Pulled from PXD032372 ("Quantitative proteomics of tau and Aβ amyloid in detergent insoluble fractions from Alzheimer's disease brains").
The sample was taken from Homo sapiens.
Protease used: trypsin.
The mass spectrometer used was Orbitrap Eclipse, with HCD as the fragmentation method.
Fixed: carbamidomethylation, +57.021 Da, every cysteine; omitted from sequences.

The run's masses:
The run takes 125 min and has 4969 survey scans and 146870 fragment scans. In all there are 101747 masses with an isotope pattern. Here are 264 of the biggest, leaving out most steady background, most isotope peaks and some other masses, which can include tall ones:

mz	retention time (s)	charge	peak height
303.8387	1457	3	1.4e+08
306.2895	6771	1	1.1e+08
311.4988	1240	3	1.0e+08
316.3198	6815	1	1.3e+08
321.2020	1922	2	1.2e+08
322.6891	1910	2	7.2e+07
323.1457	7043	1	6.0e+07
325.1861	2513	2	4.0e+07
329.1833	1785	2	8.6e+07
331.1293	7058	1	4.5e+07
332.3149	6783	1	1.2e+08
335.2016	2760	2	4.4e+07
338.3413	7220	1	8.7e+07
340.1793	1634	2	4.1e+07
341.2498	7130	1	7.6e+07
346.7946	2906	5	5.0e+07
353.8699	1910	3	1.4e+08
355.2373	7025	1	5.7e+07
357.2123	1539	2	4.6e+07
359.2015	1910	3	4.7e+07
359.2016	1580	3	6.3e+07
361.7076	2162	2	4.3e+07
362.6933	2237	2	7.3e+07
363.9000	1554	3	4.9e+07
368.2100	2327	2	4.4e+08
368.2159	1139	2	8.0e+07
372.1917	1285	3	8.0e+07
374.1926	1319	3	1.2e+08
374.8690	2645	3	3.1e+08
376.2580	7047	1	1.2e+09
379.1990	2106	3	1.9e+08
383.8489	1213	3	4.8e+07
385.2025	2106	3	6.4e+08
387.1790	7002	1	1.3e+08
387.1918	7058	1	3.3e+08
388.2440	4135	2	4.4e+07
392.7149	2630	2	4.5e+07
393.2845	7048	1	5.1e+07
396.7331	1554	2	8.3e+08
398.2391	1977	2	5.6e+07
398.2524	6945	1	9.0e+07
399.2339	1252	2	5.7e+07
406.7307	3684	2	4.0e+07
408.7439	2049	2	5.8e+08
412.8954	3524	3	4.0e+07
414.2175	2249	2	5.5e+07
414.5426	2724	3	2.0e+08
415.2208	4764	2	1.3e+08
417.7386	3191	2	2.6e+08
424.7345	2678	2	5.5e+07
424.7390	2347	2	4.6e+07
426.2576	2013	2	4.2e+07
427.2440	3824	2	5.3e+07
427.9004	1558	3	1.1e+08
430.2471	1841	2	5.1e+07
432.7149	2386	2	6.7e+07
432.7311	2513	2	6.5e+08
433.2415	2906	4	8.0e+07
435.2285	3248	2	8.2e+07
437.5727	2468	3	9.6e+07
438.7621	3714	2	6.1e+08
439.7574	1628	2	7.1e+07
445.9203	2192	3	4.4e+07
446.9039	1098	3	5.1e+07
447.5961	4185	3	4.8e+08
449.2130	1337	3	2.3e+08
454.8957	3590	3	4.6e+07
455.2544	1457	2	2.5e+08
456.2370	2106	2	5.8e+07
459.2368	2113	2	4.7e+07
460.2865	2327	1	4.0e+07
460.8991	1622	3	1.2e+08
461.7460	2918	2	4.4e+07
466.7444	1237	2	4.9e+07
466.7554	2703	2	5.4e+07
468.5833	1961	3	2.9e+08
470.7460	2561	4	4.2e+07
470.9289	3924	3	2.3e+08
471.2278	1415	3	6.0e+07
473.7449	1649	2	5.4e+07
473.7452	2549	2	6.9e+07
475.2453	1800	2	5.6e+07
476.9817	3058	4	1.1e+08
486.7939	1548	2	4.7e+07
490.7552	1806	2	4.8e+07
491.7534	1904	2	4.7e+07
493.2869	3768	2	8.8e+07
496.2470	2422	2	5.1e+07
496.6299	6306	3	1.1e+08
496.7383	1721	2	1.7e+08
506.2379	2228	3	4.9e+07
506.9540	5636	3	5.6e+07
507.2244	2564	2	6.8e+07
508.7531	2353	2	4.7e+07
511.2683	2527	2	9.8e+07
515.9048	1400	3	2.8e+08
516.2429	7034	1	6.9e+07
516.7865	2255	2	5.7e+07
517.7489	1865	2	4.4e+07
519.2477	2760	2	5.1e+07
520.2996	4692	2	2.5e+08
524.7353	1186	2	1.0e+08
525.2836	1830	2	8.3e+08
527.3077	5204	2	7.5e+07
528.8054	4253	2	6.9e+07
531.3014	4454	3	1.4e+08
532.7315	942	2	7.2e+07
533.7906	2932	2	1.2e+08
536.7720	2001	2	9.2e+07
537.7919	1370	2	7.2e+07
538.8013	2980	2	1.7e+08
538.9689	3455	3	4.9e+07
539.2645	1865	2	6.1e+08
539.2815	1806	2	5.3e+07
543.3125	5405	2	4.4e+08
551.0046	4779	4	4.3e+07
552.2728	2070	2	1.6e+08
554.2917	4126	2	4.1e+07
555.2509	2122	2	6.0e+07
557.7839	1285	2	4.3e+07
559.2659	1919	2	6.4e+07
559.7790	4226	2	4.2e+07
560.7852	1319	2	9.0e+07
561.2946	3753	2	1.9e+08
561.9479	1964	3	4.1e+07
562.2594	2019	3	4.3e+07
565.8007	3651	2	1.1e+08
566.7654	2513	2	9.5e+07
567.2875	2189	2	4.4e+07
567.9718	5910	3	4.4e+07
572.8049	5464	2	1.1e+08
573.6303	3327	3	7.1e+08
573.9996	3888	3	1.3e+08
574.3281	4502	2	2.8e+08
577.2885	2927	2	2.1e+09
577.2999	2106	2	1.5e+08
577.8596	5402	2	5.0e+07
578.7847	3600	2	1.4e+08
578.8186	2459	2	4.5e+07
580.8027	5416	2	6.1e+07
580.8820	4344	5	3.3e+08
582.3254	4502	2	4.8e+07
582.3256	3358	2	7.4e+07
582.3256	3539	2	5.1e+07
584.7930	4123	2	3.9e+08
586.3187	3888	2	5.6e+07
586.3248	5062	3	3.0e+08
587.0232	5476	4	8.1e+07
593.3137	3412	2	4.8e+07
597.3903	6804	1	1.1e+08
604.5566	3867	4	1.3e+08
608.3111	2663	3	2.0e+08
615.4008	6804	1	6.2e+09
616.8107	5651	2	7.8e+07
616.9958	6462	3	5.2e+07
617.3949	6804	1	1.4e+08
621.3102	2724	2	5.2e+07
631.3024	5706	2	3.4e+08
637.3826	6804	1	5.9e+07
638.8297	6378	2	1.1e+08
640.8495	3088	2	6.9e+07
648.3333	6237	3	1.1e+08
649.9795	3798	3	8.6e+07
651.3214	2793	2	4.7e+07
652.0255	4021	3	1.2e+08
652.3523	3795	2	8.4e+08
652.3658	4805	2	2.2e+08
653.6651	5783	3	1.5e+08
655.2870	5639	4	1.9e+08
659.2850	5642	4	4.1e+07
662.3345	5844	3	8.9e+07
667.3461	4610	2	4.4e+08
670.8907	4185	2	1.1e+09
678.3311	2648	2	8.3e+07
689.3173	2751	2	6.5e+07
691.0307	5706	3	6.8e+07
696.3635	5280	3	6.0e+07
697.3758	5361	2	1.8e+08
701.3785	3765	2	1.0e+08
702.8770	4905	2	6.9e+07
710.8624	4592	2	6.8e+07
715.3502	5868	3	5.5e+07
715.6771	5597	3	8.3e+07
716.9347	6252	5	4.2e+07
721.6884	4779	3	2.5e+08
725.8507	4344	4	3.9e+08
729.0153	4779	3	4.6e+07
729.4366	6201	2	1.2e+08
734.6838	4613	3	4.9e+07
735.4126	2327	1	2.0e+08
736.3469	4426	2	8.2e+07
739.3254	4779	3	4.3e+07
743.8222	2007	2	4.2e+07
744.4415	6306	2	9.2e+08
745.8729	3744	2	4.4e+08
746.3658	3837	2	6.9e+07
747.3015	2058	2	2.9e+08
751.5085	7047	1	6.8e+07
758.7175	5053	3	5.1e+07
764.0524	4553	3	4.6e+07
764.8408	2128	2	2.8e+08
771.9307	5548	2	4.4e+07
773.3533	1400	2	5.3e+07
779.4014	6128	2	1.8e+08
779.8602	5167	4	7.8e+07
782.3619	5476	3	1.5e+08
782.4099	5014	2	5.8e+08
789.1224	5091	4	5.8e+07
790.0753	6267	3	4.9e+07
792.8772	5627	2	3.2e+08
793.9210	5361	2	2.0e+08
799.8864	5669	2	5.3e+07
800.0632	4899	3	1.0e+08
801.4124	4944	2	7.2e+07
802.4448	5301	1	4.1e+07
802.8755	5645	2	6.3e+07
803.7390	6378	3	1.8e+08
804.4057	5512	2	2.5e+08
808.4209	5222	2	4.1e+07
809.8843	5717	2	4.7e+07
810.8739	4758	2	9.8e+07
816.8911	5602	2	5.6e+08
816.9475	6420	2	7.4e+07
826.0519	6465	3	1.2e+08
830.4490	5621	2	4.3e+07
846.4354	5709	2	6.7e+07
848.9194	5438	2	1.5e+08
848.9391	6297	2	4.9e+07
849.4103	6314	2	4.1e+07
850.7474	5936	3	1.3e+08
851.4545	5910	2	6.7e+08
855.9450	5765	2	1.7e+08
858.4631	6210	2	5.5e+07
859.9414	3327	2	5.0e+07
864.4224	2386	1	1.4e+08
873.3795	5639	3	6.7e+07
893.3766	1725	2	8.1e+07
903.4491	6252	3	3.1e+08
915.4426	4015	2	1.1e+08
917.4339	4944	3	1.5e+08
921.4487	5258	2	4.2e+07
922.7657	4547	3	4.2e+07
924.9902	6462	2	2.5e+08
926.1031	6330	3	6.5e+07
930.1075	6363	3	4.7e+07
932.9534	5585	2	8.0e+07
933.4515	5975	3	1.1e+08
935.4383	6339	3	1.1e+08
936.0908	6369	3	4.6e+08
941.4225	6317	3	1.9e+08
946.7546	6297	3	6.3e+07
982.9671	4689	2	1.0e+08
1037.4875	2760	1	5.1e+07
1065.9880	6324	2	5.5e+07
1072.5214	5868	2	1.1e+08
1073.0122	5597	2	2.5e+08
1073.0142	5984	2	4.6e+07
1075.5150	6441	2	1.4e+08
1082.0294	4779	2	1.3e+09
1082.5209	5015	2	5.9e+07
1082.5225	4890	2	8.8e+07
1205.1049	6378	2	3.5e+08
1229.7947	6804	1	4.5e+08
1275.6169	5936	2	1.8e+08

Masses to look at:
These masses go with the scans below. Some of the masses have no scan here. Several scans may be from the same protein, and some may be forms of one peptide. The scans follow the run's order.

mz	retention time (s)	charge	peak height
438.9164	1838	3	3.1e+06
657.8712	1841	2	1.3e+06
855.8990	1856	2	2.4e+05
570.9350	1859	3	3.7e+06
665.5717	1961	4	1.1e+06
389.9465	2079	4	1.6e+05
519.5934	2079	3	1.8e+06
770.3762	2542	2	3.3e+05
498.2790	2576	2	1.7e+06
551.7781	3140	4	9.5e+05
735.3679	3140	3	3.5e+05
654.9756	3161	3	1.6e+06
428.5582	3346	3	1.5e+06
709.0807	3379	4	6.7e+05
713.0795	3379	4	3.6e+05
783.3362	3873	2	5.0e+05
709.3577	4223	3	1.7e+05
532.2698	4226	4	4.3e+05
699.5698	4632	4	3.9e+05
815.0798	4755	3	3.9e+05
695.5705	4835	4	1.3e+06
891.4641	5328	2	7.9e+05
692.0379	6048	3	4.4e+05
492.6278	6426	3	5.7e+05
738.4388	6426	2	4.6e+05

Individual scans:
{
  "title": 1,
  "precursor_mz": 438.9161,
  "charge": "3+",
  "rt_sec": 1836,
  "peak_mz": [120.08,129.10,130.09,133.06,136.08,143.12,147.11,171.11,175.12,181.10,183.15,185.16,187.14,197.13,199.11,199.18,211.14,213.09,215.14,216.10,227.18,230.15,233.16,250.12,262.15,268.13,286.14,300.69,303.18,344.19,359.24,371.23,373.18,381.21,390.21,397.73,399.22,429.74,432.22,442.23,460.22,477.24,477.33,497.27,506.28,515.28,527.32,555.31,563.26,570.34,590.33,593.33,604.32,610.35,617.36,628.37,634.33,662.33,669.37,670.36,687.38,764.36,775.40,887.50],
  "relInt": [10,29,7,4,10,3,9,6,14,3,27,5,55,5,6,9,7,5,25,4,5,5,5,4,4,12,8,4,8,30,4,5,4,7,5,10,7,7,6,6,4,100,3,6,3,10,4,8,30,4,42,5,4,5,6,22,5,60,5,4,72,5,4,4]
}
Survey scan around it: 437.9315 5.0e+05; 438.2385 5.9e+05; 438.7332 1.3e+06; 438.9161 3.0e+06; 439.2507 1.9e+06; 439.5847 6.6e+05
Ion assignments:
| m/z | ion |
|---|---|
| 175.12 | y1 +R |
| 262.15 | y2 +S |
| 390.21 | y3 +Q |
| 477.24 | y4 +S |
| 590.33 | y5 +I |
| 687.38 | y6 +P |
| 344.19 | y6++ |
| 887.50 | y8 +SL |
| 230.15 | b2 +TK |
| 515.28 | b5 +PTS |
| 628.37 | b6 +L |
| 373.18 | y3-NH3 |
| 460.22 | y4-NH3 |
| 669.37 | y6-H2O |
| 497.27 | b5-H2O |
| 610.35 | b6-H2O |
| 171.11 | internal PT-CO |
| 181.10 | internal PT-H2O |
| 183.15 | internal LP-CO |
| 199.11 | internal PT |
| 211.14 | internal LP |
| 216.10 | internal SQ |
| 268.13 | internal PTS-H2O |
| 286.14 | internal PTS |
| 399.22 | internal PTSL |
First choice: TKPTSLPISQSR
Match probability: 0.99
Source protein: Protein piccolo (PCLO, Q9Y6V0)

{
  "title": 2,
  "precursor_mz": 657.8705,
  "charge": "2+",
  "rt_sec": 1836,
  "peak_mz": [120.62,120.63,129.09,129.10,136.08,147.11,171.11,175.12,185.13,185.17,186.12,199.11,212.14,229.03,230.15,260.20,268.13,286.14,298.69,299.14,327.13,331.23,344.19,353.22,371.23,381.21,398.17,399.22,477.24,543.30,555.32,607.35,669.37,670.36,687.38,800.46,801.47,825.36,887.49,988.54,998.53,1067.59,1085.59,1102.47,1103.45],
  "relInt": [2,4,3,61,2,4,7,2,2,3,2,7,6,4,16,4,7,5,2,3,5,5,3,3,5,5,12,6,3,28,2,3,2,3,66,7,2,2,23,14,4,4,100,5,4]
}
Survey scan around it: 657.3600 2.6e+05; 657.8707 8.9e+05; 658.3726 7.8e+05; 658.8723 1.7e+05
The same neutral mass as scan 1, at another charge and at about the same time. Recurring here: that scan's b2, y1, y4, y6, y6++ and y8.
Ion assignments:
| m/z | ion |
|---|---|
| 175.12 | y1 +R |
| 477.24 | y4 +SQS |
| 687.38 | y6 +PI |
| 344.19 | y6++ |
| 800.46 | y7 +L |
| 887.49 | y8 +S |
| 988.54 | y9 +T |
| 1085.59 | y10 +P |
| 543.30 | y10++ |
| 607.35 | y11++ +K |
| 230.15 | b2 +TK |
| 669.37 | y6-H2O |
| 1067.59 | y10-H2O |
| 212.14 | b2-H2O |
| 171.11 | internal PT-CO |
| 199.11 | internal PT |
| 268.13 | internal PTS-H2O |
| 286.14 | internal PTS |
| 399.22 | internal PTSL |
First choice: TKPTSLPISQSR
Match probability: 0.99
Source protein: Protein piccolo (PCLO, Q9Y6V0)

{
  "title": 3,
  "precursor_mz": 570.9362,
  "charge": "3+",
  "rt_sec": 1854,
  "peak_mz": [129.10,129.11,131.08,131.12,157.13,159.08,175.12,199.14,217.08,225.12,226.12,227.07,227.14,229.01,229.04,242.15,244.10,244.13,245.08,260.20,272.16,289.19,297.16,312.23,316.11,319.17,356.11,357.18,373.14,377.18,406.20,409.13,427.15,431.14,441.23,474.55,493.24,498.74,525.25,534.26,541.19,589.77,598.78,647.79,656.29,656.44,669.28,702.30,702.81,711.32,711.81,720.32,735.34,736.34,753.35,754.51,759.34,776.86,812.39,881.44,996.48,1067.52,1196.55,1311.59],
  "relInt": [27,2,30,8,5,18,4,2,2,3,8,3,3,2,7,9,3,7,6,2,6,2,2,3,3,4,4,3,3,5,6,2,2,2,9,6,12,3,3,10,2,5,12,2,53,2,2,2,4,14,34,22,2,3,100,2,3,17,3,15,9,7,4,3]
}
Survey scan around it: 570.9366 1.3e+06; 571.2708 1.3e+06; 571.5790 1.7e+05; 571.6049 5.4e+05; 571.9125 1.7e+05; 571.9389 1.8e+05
Ion assignments:
| m/z | ion |
|---|---|
| 175.12 | y1 +R |
| 319.17 | y3 +GS |
| 406.20 | y4 +S |
| 493.24 | y5 +S |
| 656.29 | y6 +Y |
| 753.35 | y7 +P |
| 377.18 | y7++ |
| 881.44 | y8 +K |
| 441.23 | y8++ |
| 996.48 | y9 +D |
| 498.74 | y9++ |
| 1067.52 | y10 +A |
| 534.26 | y10++ |
| 1196.55 | y11 +E |
| 598.78 | y11++ |
| 1311.59 | y12 +D |
| 720.32 | y13++ +Q |
| 776.86 | y14++ +L |
| 812.39 | y15++ +A |
| 159.08 | b2 +SA |
| 272.16 | b3 +L |
| 735.34 | y7-H2O |
| 736.34 | y7-NH3 |
| 525.25 | y10-H2O++ |
| 589.77 | y11-H2O++ |
| 647.79 | y12-NH3++ |
| 711.32 | y13-H2O++ |
| 711.81 | y13-NH3++ |
| 131.08 | a2 |
| 217.08 | internal DE-CO |
| 227.07 | internal DE-H2O |
| 242.15 | internal LQ |
| 244.13 | internal DK |
| 245.08 | internal DE |
| 316.11 | internal DEA |
| 357.18 | internal LQD |
| 373.14 | internal QDE |
| 431.14 | internal DEAD |
| 129.11 | R immonium |
First choice: SALQDEADKPYSSGSR
Match probability: 0.99
Source protein: Protein piccolo (PCLO, Q9Y6V0)

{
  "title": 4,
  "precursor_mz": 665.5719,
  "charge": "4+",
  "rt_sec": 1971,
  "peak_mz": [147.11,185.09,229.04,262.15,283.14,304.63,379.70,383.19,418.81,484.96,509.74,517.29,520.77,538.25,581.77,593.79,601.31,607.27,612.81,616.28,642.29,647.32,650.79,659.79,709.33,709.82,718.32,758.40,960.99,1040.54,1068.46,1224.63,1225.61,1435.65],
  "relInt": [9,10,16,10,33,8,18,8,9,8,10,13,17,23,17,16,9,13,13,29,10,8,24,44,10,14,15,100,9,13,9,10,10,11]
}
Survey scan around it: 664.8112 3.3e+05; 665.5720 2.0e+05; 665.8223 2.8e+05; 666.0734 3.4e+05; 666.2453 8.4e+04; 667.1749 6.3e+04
Ion assignments:
| m/z | ion |
|---|---|
| 147.11 | y1 +K |
| 517.29 | y5 |
| 758.40 | y8 +PGS |
| 379.70 | y8++ |
| 1040.54 | y11 +PGQ |
| 520.77 | y11++ |
| 1224.63 | y13 +PS |
| 612.81 | y13++ |
| 509.74 | b11++ |
| 538.25 | b12++ +G |
| 581.77 | b13++ +S |
| 1435.65 | b16 +SSV |
| 718.32 | b16++ |
| 616.28 | b14-H2O++ |
| 659.79 | b15-H2O++ |
| 709.33 | b16-H2O++ |
| 185.09 | internal PS |
| 283.14 | internal PGQ |
First choice: GSHVHSGPTSAGSSSVPSPGQPGSPSVSK
Match probability: 0.90
Source protein: Protein piccolo (PCLO, Q9Y6V0)

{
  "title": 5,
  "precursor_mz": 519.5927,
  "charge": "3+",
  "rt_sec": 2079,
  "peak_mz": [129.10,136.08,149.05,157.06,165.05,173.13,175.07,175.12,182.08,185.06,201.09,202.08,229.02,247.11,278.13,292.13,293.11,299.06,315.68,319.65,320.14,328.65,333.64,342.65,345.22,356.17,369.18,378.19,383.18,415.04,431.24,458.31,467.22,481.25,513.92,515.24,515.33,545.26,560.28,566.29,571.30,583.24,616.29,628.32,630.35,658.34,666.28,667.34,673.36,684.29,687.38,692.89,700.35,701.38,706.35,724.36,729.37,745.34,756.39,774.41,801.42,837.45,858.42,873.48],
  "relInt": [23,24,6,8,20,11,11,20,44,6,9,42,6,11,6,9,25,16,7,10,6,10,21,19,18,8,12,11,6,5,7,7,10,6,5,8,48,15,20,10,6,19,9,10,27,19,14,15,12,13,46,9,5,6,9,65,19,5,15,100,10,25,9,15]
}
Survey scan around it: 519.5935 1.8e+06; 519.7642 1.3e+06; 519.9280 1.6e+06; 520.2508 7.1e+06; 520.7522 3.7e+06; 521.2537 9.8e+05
Ion assignments:
| m/z | ion |
|---|---|
| 175.12 | y1 +R |
| 345.22 | y3 +GI |
| 458.31 | y4 +L |
| 515.33 | y5 +G |
| 630.35 | y6 +N[Deamidated] |
| 315.68 | y6++ |
| 687.38 | y7 +G |
| 774.41 | y8 +S |
| 873.48 | y9 +V |
| 481.25 | y14+++ |
| 583.24 | b5 |
| 292.13 | b5++ |
| 684.29 | b6 +T |
| 342.65 | b6++ |
| 756.39 | y8-H2O |
| 185.06 | b2-H2O |
| 666.28 | b6-H2O |
| 333.64 | b6-H2O++ |
| 383.18 | b7-H2O++ |
| 175.07 | a2 |
| 513.92 | p-NH3+++ |
First choice: DSKDHTVSGN[Deamidated]GLGIR
Match probability: 0.99
Source protein: Protein piccolo (PCLO, Q9Y6V0)

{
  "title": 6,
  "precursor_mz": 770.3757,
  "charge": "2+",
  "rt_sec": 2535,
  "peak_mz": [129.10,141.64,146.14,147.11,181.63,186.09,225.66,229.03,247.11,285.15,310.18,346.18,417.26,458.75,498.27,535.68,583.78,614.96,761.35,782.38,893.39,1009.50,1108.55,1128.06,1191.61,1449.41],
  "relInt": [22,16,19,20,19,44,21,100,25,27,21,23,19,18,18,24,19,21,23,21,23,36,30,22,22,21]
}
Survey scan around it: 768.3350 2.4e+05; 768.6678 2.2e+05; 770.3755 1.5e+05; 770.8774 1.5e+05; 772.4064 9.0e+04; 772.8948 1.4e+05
Ion assignments:
| m/z | ion |
|---|---|
| 147.11 | y1 +K |
| 310.18 | y2 +Y |
| 782.38 | y7 |
| 1009.50 | y9 +VQ |
| 1108.55 | y10 +V |
| 186.09 | b2 +GQ |
| 285.15 | b3 +V |
| 129.10 | y1-H2O |
| 893.39 | y8-NH3 |
| 346.18 | internal VM[Oxidation]V |
First choice: GQVM[Oxidation]VVQNASAEYK
Match probability: 0.99
Source protein: Protein piccolo (PCLO, Q9Y6V0)

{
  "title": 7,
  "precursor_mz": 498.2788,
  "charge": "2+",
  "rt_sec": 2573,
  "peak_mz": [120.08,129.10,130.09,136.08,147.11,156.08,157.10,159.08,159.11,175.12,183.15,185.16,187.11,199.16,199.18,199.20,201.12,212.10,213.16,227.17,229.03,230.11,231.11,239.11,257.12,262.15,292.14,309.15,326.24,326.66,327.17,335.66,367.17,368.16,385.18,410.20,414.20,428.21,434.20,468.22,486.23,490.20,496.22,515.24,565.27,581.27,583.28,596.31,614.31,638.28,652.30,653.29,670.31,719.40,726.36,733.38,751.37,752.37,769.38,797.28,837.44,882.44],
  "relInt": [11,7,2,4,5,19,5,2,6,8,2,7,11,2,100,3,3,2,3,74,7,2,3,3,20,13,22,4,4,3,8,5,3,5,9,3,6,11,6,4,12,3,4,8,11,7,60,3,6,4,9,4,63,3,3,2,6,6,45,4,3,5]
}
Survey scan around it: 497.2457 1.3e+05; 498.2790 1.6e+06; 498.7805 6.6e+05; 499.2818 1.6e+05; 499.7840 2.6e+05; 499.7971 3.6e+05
Ion assignments:
| m/z | ion |
|---|---|
| 156.08 | y1 +H |
| 257.12 | y2 +T |
| 385.18 | y3 +Q |
| 486.23 | y4 +T |
| 583.28 | y5 +P |
| 292.14 | y5++ |
| 670.31 | y6 +S |
| 335.66 | y6++ |
| 769.38 | y7 +V |
| 227.17 | b2 +LL |
| 326.24 | b3 +V |
| 239.11 | y2-H2O |
| 367.17 | y3-H2O |
| 368.16 | y3-NH3 |
| 468.22 | y4-H2O |
| 565.27 | y5-H2O |
| 652.30 | y6-H2O |
| 653.29 | y6-NH3 |
| 326.66 | y6-H2O++ |
| 751.37 | y7-H2O |
| 199.18 | a2 |
| 159.11 | internal VS-CO |
| 185.16 | internal LV-CO |
| 187.11 | internal VS |
| 212.10 | internal TQ-H2O |
| 213.16 | internal LV |
| 230.11 | internal TQ |
| 309.15 | internal PTQ-H2O |
| 327.17 | internal PTQ |
| 414.20 | internal SPTQ |
| 428.21 | internal PTQT |
First choice: LLVSPTQTH
Match probability: 0.99
Source protein: Protein piccolo (PCLO, Q9Y6V0)

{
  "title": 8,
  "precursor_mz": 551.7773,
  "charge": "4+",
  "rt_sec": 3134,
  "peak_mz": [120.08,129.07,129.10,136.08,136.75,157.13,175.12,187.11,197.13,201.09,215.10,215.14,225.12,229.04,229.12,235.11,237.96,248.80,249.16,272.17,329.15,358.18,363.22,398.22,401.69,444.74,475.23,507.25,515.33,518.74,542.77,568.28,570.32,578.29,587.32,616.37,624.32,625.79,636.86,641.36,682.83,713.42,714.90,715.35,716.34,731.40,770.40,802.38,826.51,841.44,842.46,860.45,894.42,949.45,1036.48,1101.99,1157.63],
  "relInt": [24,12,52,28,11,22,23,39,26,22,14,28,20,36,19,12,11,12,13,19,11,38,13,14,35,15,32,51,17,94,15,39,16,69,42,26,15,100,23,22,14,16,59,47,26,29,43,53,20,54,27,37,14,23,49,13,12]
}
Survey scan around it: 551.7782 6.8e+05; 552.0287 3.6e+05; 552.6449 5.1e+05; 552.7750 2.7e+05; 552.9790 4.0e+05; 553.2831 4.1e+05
Ion assignments:
| m/z | ion |
|---|---|
| 175.12 | y1 +R |
| 507.25 | y5 |
| 578.29 | y6 +A |
| 715.35 | y7 +H |
| 358.18 | y7++ |
| 802.38 | y8 +S |
| 401.69 | y8++ |
| 949.45 | y9 +F |
| 475.23 | y9++ |
| 1036.48 | y10 +S |
| 518.74 | y10++ |
| 568.28 | y11++ +V |
| 625.79 | y12++ +D |
| 570.32 | b5 |
| 641.36 | b6 +A |
| 770.40 | b7 +E |
| 841.44 | b8 +A |
| 187.11 | internal VS |
| 201.09 | internal EA |
| 215.10 | internal DV |
| 229.12 | internal LD |
| 329.15 | internal AQE |
| 120.08 | F immonium |
First choice: LKAQEAEALDVSFSHASSSAR
Match probability: 0.99
Source protein: Protein piccolo (PCLO, Q9Y6V0)
Likely also present: ELEDTLQVR, 2+, precursor 551.79. Ions: y4 515.33, y5 616.37, y6 731.40, y7 860.45

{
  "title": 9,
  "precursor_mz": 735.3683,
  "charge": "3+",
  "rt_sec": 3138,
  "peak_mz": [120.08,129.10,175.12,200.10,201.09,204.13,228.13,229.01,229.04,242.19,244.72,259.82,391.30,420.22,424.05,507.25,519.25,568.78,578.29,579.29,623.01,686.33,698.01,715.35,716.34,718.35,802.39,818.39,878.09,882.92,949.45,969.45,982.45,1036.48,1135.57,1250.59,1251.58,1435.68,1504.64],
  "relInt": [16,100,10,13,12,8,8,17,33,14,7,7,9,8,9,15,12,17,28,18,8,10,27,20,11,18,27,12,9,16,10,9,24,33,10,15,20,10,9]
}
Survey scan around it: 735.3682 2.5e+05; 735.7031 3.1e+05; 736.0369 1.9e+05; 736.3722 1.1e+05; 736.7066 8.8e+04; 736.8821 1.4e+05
Same neutral mass as scan 8, in a different charge state and at about the same time. The peaks in common include scan 8's y1, y5, y6, y7, y8, y9 and y10.
Ion assignments:
| m/z | ion |
|---|---|
| 175.12 | y1 +R |
| 420.22 | y4 +SSA |
| 507.25 | y5 +S |
| 578.29 | y6 +A |
| 715.35 | y7 +H |
| 802.39 | y8 +S |
| 949.45 | y9 +F |
| 1036.48 | y10 +S |
| 1135.57 | y11 +V |
| 1250.59 | y12 +D |
| 242.19 | b2 +LK |
| 120.08 | F immonium |
First choice: LKAQEAEALDVSFSHASSSAR
Match probability: 0.99
Source protein: Protein piccolo (PCLO, Q9Y6V0)

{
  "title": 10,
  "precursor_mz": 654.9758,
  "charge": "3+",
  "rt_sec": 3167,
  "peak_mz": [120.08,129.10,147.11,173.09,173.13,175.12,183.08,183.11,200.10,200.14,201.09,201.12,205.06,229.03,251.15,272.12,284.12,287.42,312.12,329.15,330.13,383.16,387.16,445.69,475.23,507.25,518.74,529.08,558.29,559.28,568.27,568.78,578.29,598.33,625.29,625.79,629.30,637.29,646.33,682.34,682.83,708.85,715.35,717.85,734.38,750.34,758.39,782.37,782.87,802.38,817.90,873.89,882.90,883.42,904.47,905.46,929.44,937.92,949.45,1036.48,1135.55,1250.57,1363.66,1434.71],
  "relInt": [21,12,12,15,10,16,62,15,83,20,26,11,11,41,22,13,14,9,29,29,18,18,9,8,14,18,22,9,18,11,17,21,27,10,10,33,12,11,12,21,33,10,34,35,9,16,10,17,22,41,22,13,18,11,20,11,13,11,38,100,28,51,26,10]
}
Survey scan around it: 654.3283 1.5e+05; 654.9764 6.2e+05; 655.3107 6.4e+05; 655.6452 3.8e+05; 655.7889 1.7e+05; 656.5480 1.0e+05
Compared with scan 8, the neutral mass is about 241.17 Da lighter. Recurring here: that scan's y7, y8, y9, y9++, y10, y10++, y11++ and y12++. Moved by the same mass: that scan's b5 to 329.15 (b3 here).
Ion assignments:
| m/z | ion |
|---|---|
| 175.12 | y1 +R |
| 507.25 | y5 |
| 578.29 | y6 +A |
| 715.35 | y7 +H |
| 802.38 | y8 +S |
| 949.45 | y9 +F |
| 475.23 | y9++ |
| 1036.48 | y10 +S |
| 518.74 | y10++ |
| 1135.55 | y11 +V |
| 568.27 | y11++ |
| 1250.57 | y12 +D |
| 625.79 | y12++ |
| 1363.66 | y13 +L |
| 682.34 | y13++ |
| 1434.71 | y14 +A |
| 717.85 | y14++ |
| 782.37 | y15++ +E |
| 817.90 | y16++ +A |
| 200.10 | b2 +AQ |
| 329.15 | b3 +E |
| 559.28 | y11-H2O++ |
| 708.85 | y14-H2O++ |
| 873.89 | y17-NH3++ |
| 937.92 | y18-NH3++ |
| 183.08 | b2-NH3 |
| 312.12 | b3-NH3 |
| 383.16 | b4-NH3 |
| 173.09 | internal EA-CO |
| 201.09 | internal EA |
| 272.12 | internal AEA |
| 330.13 | internal EAE |
| 120.08 | F immonium |
| 682.83 | y13++ 13C |
| 782.87 | y15++ 13C |
First choice: AQEAEALDVSFSHASSSAR
Match probability: 0.99
Source protein: Protein piccolo (PCLO, Q9Y6V0)

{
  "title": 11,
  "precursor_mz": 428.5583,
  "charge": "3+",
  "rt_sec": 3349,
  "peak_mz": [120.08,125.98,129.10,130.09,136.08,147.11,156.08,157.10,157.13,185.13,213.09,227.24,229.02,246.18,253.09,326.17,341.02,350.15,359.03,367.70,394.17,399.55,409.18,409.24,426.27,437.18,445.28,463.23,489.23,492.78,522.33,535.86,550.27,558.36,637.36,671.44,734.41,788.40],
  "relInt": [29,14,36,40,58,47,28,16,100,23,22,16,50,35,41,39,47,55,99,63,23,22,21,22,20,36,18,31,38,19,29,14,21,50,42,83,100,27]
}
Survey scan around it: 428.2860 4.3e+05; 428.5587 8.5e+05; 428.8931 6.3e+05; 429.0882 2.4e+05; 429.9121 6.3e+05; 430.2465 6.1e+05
Ion assignments:
| m/z | ion |
|---|---|
| 147.11 | y1 +K |
| 246.18 | y2 +V |
| 409.24 | y3 +Y |
| 522.33 | y4 +L |
| 637.36 | y5 +D |
| 734.41 | y6 +P |
| 367.70 | y6++ |
| 492.78 | y8++ +HL |
| 399.55 | y10+++ +PD |
| 437.18 | b4 |
| 550.27 | b5 +L |
| 129.10 | y1-H2O |
| 130.09 | y1-NH3 |
| 157.10 | a2 |
| 409.18 | a4 |
| 326.17 | internal LPD |
| 350.15 | internal PDH |
| 463.23 | internal PDHL |
| 489.23 | internal PDLY |
| 136.08 | Y immonium |
First choice: SPDHLPDLYVK
Match probability: 0.99
Source protein: Protein piccolo (PCLO, Q9Y6V0)

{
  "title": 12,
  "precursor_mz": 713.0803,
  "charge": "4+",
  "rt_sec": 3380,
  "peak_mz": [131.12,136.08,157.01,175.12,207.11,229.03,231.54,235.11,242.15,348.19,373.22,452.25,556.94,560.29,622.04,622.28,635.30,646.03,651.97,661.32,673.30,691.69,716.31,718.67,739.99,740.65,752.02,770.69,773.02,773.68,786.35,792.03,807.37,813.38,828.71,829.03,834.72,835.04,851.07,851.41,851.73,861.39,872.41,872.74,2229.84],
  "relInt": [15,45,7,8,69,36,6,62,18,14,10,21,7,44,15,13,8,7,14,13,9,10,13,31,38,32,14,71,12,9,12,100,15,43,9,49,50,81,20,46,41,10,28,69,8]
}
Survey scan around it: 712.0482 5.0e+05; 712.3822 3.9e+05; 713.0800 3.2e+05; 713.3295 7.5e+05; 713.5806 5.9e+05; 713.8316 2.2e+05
Ion assignments:
| m/z | ion |
|---|---|
| 175.12 | y1 +R |
| 373.22 | y3 +PT |
| 452.25 | y8++ |
| 560.29 | y10++ +SE |
| 661.32 | y12++ +SD |
| 673.30 | y17+++ |
| 716.31 | y18+++ +E |
| 739.99 | y19+++ +A |
| 773.02 | y20+++ +V |
| 792.03 | y21+++ +G |
| 834.72 | y22+++ +Q |
| 872.41 | y23+++ +L |
| 235.11 | b2 +AY |
| 348.19 | b3 +L |
| 807.37 | y14-H2O++ |
| 207.11 | a2 |
| 242.15 | internal LQ |
| 136.08 | Y immonium |
| 872.74 | y23+++ 13C |
First choice: AYLQGVAEDRDYM[Oxidation]SDSEVSSTRPTR
Match probability: 0.99
Source protein: Protein piccolo (PCLO, Q9Y6V0)

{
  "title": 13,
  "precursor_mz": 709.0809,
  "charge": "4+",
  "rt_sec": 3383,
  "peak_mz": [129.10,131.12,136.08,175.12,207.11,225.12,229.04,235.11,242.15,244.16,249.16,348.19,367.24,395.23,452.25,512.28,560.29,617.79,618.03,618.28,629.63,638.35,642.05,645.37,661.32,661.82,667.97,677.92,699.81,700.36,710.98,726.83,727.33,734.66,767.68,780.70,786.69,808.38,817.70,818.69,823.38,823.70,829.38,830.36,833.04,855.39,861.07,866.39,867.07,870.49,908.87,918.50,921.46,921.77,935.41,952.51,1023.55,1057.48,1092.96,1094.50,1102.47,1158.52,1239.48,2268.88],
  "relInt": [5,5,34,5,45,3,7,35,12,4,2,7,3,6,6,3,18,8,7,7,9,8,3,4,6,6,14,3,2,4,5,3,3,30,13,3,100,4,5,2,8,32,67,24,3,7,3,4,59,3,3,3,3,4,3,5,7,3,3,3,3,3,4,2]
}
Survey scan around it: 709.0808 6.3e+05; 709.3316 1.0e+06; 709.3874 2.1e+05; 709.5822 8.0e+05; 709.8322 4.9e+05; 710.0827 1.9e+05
Relative to scan 12, the neutral mass is about 16.00 Da lighter. Recurring here: that scan's b2, b3, y1, y8++, y10++ and y12++. Shifted by that mass, divided by the ion's charge: scan 12's y17+++ to 667.97, y18+++ to 710.98, y19+++ to 734.66, y20+++ to 767.68, y21+++ to 786.69.
Ion assignments:
| m/z | ion |
|---|---|
| 175.12 | y1 +R |
| 452.25 | y8++ |
| 560.29 | y10++ +SE |
| 661.32 | y12++ +SD |
| 726.83 | y13++ +M |
| 808.38 | y14++ +Y |
| 629.63 | y16+++ +RD |
| 667.97 | y17+++ +D |
| 710.98 | y18+++ +E |
| 734.66 | y19+++ +A |
| 767.68 | y20+++ +V |
| 786.69 | y21+++ +G |
| 829.38 | y22+++ +Q |
| 867.07 | y23+++ +L |
| 235.11 | b2 +AY |
| 348.19 | b3 +L |
| 1102.47 | b20++ |
| 207.11 | a2 |
| 242.15 | internal LQ |
| 136.08 | Y immonium |
| 661.82 | y12++ 13C |
First choice: AYLQGVAEDRDYMSDSEVSSTRPTR
Match probability: 0.99
Source protein: Protein piccolo (PCLO, Q9Y6V0)

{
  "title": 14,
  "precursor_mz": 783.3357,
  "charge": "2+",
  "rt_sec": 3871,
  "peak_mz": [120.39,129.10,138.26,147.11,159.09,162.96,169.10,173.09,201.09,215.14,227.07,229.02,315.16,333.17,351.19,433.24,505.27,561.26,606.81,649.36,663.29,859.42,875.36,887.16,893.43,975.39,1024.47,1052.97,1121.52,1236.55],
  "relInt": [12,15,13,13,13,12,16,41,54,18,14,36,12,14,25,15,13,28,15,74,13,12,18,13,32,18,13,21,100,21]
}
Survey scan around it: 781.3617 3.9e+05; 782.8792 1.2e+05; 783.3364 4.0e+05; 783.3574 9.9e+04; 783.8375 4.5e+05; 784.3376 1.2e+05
Ion assignments:
| m/z | ion |
|---|---|
| 147.11 | y1 +K |
| 649.36 | y5 |
| 893.43 | y7 +ED |
| 1024.47 | y8 +M |
| 1121.52 | y9 +P |
| 561.26 | y9++ |
| 1236.55 | y10 +D |
| 201.09 | b2 +AE |
| 129.10 | y1-H2O |
| 173.09 | a2 |
First choice: AEEDPMEDPYELK
Match probability: 0.99
Source protein: Protein piccolo (PCLO, Q9Y6V0)

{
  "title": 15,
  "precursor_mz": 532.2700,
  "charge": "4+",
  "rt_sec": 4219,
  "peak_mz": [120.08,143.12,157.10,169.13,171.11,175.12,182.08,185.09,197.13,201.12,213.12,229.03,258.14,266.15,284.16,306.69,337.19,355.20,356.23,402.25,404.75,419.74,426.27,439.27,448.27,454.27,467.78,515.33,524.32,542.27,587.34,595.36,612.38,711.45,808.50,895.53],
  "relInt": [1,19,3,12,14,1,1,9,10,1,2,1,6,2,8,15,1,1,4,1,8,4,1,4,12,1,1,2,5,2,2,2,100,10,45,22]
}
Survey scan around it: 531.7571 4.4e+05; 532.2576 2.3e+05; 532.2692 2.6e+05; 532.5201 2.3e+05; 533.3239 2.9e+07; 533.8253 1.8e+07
Ion assignments:
| m/z | ion |
|---|---|
| 587.34 | y5 |
| 542.27 | b5 |
| 258.14 | y2-H2O |
| 120.08 | F immonium |
First choice: SHGIFPDPSKDMQVPTIEK
Match probability: 0.60
Source protein: Protein piccolo (PCLO, Q9Y6V0), if the peptide is right

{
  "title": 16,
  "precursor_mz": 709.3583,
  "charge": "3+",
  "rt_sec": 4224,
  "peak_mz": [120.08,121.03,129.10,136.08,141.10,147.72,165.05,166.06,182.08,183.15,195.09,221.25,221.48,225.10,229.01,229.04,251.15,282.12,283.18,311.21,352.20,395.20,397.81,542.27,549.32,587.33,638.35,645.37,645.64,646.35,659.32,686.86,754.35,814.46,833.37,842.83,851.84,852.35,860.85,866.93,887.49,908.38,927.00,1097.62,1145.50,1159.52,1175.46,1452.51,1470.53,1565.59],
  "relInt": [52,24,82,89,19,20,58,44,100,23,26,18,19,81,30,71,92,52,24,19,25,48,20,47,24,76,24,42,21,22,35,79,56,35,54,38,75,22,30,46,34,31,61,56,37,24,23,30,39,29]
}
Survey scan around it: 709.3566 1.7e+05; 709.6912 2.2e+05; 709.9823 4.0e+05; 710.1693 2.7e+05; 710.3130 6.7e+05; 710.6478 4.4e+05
Ion assignments:
| m/z | ion |
|---|---|
| 587.33 | y5 |
| 814.46 | y7 +QV |
| 686.86 | y12++ |
| 225.10 | b2 +SH |
| 282.12 | b3 +G |
| 395.20 | b4 +I |
| 542.27 | b5 +F |
| 754.35 | b7 +PD |
| 129.10 | y1-H2O |
| 120.08 | F immonium |
First choice: SHGIFPDPSKDMQVPTIEK
Match probability: 0.90
Source protein: Protein piccolo (PCLO, Q9Y6V0)

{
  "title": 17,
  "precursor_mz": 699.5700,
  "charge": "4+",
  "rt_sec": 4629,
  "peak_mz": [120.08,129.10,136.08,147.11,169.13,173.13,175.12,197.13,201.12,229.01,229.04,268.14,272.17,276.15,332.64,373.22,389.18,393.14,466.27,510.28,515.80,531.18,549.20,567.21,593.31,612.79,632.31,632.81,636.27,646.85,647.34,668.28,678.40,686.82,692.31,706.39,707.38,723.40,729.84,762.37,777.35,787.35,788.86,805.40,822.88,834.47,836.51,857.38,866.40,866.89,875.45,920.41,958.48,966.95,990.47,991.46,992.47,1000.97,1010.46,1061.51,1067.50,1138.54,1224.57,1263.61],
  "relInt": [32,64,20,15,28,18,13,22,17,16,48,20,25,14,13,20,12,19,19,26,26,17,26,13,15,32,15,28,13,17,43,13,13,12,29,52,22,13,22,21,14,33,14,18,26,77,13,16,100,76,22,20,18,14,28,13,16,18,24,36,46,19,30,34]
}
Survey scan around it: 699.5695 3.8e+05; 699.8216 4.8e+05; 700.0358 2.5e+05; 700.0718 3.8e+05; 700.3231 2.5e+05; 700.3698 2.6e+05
Ion assignments:
| m/z | ion |
|---|---|
| 175.12 | y1 +R |
| 272.17 | y2 +P |
| 373.22 | y3 +T |
| 510.28 | y4 +H |
| 647.34 | y5 +H |
| 762.37 | y6 +D |
| 875.45 | y7 +I |
| 990.47 | y8 +D |
| 1061.51 | y9 +A |
| 1224.57 | y10 +Y |
| 612.79 | y10++ |
| 729.84 | y12++ +SF |
| 787.35 | y13++ +D |
| 822.88 | y14++ +A |
| 866.40 | y15++ +S |
| 393.14 | b4 |
| 567.21 | b6 +SS |
| 777.35 | b8 +PI |
| 857.38 | y15-H2O++ |
| 1000.97 | y18-H2O++ |
| 549.20 | b6-H2O |
| 120.08 | F immonium |
| 136.08 | Y immonium |
First choice: SSM[Oxidation]ASSPISSISADSFYADIDHHTPR
Match probability: 0.99
Source protein: Protein piccolo (PCLO, Q9Y6V0)

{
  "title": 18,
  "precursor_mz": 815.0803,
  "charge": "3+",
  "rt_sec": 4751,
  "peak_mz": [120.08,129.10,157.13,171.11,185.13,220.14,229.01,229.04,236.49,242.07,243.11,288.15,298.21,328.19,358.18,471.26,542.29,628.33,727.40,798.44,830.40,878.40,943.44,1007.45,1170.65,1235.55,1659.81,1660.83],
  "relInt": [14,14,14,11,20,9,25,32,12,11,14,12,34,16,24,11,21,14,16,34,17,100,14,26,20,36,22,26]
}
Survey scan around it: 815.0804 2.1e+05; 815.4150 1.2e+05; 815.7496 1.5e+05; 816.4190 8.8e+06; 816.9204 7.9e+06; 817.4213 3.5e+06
Ion assignments:
| m/z | ion |
|---|---|
| 628.33 | y6 |
| 727.40 | y7 +V |
| 798.44 | y8 +A |
| 1659.81 | y16 |
| 830.40 | y16++ |
| 243.11 | b2 +NQ |
| 129.10 | y1-H2O |
| 120.08 | F immonium |
| 1660.83 | y16 13C |
First choice: NQPLM[Oxidation]IAPVSTDNTFAVSHLGSK
Match probability: 0.60
Source protein: Protein piccolo (PCLO, Q9Y6V0), if the peptide is right

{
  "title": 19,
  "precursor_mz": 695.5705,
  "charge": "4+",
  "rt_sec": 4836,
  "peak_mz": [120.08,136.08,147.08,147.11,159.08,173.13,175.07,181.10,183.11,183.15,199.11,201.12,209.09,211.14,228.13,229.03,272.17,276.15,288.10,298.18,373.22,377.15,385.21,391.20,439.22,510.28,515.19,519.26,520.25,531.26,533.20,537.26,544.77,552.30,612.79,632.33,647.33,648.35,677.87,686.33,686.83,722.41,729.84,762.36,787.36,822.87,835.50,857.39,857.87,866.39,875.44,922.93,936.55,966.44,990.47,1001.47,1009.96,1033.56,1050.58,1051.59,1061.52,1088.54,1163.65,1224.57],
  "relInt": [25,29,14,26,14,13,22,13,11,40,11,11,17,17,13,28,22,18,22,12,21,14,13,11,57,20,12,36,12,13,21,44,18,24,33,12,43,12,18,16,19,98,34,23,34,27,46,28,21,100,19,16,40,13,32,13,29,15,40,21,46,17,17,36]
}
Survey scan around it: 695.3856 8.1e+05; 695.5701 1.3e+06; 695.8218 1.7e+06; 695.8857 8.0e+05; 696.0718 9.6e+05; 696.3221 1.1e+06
Compared with scan 17, this peptide measures about 16.00 Da lighter. The peaks in common include scan 17's y8, y9, y10, y10++, y12++, y13++, y14++ and y15++. Moved by the same mass: that scan's b4 to 377.15.
Ion assignments:
| m/z | ion |
|---|---|
| 272.17 | y2 +PR |
| 373.22 | y3 +T |
| 510.28 | y4 +H |
| 647.33 | y5 +H |
| 762.36 | y6 +D |
| 875.44 | y7 +I |
| 990.47 | y8 +D |
| 1061.52 | y9 +A |
| 531.26 | y9++ |
| 1224.57 | y10 +Y |
| 612.79 | y10++ |
| 686.33 | y11++ +F |
| 729.84 | y12++ +S |
| 787.36 | y13++ +D |
| 822.87 | y14++ +A |
| 866.39 | y15++ +S |
| 922.93 | y16++ +I |
| 966.44 | y17++ +S |
| 1009.96 | y18++ +S |
| 175.07 | b2 +SS |
| 377.15 | b4 +MA |
| 857.39 | y15-H2O++ |
| 857.87 | y15-NH3++ |
| 288.10 | b3-H2O |
| 533.20 | b6-H2O |
| 147.08 | a2 |
| 159.08 | internal AS |
| 173.13 | internal IS-CO |
| 181.10 | internal TP-H2O |
| 183.11 | internal IS-H2O |
| 183.15 | internal PI-CO |
| 199.11 | internal TP |
| 201.12 | internal IS |
| 211.14 | internal PI |
| 298.18 | internal SPI |
| 385.21 | internal SSPI |
| 120.08 | F immonium |
| 136.08 | Y immonium |
| 686.83 | y11++ 13C |
First choice: SSMASSPISSISADSFYADIDHHTPR
Match probability: 0.99
Source protein: Protein piccolo (PCLO, Q9Y6V0)
Likely also present: EPLNTIGLIYEK, 2+, precursor 695.39. Ions: y1 147.11, y2 276.15, y3 439.22, y4 552.30, y6 722.41, y7 835.50, y9 1050.58

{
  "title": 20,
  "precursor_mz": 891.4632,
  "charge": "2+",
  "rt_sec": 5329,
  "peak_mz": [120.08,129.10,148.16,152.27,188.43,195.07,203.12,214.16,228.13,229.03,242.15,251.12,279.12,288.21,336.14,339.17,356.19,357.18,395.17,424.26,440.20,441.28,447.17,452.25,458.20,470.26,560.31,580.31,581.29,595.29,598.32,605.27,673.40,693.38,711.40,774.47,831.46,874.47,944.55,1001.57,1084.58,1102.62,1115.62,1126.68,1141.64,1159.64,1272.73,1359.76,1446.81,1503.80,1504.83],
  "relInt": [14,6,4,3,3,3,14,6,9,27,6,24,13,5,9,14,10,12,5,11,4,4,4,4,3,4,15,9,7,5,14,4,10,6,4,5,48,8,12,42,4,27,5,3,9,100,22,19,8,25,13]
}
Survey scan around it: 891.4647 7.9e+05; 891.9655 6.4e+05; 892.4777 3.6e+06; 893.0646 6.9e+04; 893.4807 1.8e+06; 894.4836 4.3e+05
Ion assignments:
| m/z | ion |
|---|---|
| 288.21 | y2 +IR |
| 560.31 | y5 +GNT |
| 673.40 | y6 +L |
| 831.46 | y8 +GT |
| 944.55 | y9 +L |
| 1001.57 | y10 +G |
| 1102.62 | y11 +T |
| 1159.64 | y12 +G |
| 1272.73 | y13 +L |
| 1359.76 | y14 +S |
| 1446.81 | y15 +S |
| 1503.80 | y16 +G |
| 279.12 | b2 +FM |
| 336.14 | b3 +G |
| 1141.64 | y12-H2O |
| 605.27 | b6-H2O |
| 251.12 | a2 |
| 228.13 | internal GLG |
| 120.08 | F immonium |
First choice: FMGSSLGTGLGTLGNTIR
Match probability: 0.99
Source protein: Protein piccolo (PCLO, Q9Y6V0)

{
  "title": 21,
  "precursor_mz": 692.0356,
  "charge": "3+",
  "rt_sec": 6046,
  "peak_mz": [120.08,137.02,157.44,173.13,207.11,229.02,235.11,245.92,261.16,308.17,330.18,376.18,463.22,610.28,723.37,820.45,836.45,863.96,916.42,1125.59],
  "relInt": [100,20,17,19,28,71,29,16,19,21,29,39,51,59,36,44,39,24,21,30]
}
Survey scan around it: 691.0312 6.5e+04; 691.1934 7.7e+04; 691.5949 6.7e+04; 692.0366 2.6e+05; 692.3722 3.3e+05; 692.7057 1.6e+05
Ion assignments:
| m/z | ion |
|---|---|
| 261.16 | y3 +GGK |
| 376.18 | y4 +N[Deamidated] |
| 463.22 | y5 +S |
| 610.28 | y6 +F |
| 723.37 | y7 +L |
| 836.45 | y8 +L |
| 820.45 | y16++ |
| 863.96 | y17++ +S |
| 235.11 | b2 +FS |
| 330.18 | b3-H2O |
| 207.11 | a2 |
| 120.08 | F immonium |
First choice: FSLSPAGHSLQILLFSN[Deamidated]GGK
Match probability: 0.90
Source protein: Protein piccolo (PCLO, Q9Y6V0)

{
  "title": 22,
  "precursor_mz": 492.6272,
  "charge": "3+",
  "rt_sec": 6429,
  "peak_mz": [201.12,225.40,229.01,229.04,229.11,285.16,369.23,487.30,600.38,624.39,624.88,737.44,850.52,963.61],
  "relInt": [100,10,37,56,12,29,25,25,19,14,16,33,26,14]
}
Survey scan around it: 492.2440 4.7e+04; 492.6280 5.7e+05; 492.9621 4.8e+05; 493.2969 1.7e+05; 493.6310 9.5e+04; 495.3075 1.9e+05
Ion assignments:
| m/z | ion |
|---|---|
| 487.30 | y4 |
| 600.38 | y5 +I |
| 737.44 | y6 +H |
| 369.23 | y6++ |
| 850.52 | y7 +I |
| 963.61 | y8 +I |
| 624.39 | y11++ +GNL |
| 229.11 | b2 +DL |
| 201.12 | a2 |
| 285.16 | internal LGN |
| 624.88 | y11++ 13C |
First choice: DLGNLIIHILQAR
Match probability: 0.99
Source protein: Protein piccolo (PCLO, Q9Y6V0)

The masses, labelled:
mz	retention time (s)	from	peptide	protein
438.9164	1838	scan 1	TKPTSLPISQSR	PCLO
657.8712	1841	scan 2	TKPTSLPISQSR	PCLO
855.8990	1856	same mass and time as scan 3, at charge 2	SALQDEADKPYSSGSR	PCLO
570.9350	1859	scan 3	SALQDEADKPYSSGSR	PCLO
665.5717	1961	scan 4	GSHVHSGPTSAGSSSVPSPGQPGSPSVSK	PCLO
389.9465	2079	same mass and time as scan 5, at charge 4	DSKDHTVSGN[Deamidated]GLGIR	PCLO
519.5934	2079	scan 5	DSKDHTVSGN[Deamidated]GLGIR	PCLO
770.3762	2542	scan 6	GQVM[Oxidation]VVQNASAEYK	PCLO
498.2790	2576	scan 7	LLVSPTQTH	PCLO
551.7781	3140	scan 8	LKAQEAEALDVSFSHASSSAR	PCLO
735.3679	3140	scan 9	LKAQEAEALDVSFSHASSSAR	PCLO
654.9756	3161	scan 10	AQEAEALDVSFSHASSSAR	PCLO
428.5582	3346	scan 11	SPDHLPDLYVK	PCLO
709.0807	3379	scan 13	AYLQGVAEDRDYMSDSEVSSTRPTR	PCLO
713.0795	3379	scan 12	AYLQGVAEDRDYM[Oxidation]SDSEVSSTRPTR	PCLO
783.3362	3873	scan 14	AEEDPMEDPYELK	PCLO
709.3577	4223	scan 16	SHGIFPDPSKDMQVPTIEK	PCLO
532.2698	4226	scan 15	SHGIFPDPSKDMQVPTIEK (uncertain)	PCLO, if the peptide is right
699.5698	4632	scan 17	SSM[Oxidation]ASSPISSISADSFYADIDHHTPR	PCLO
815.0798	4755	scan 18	NQPLM[Oxidation]IAPVSTDNTFAVSHLGSK (uncertain)	PCLO, if the peptide is right
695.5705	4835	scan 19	SSMASSPISSISADSFYADIDHHTPR	PCLO
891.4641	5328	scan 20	FMGSSLGTGLGTLGNTIR	PCLO
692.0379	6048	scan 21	FSLSPAGHSLQILLFSN[Deamidated]GGK	PCLO
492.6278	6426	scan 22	DLGNLIIHILQAR	PCLO
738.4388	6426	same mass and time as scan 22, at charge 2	DLGNLIIHILQAR	PCLO

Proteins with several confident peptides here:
- Scans 1, 2, 3, 4, 5, 6, 7, 8, 9, 10, 11, 12, 13, 14, 16, 17, 19, 20, 21 and 22: 16 peptides of Protein piccolo (PCLO, Q9Y6V0). These scans cover residues 3822-3846, 4019-4044, 4110-4122, 4255-4288, 4316-4348, 4502-4516, 4647-4675, 4705-4717, 4741-4754, 4856-4874, 5042-5052, 5086-5105 and 5134-5142 of its 5142 residues. Scans 15 and 18 may belong here too.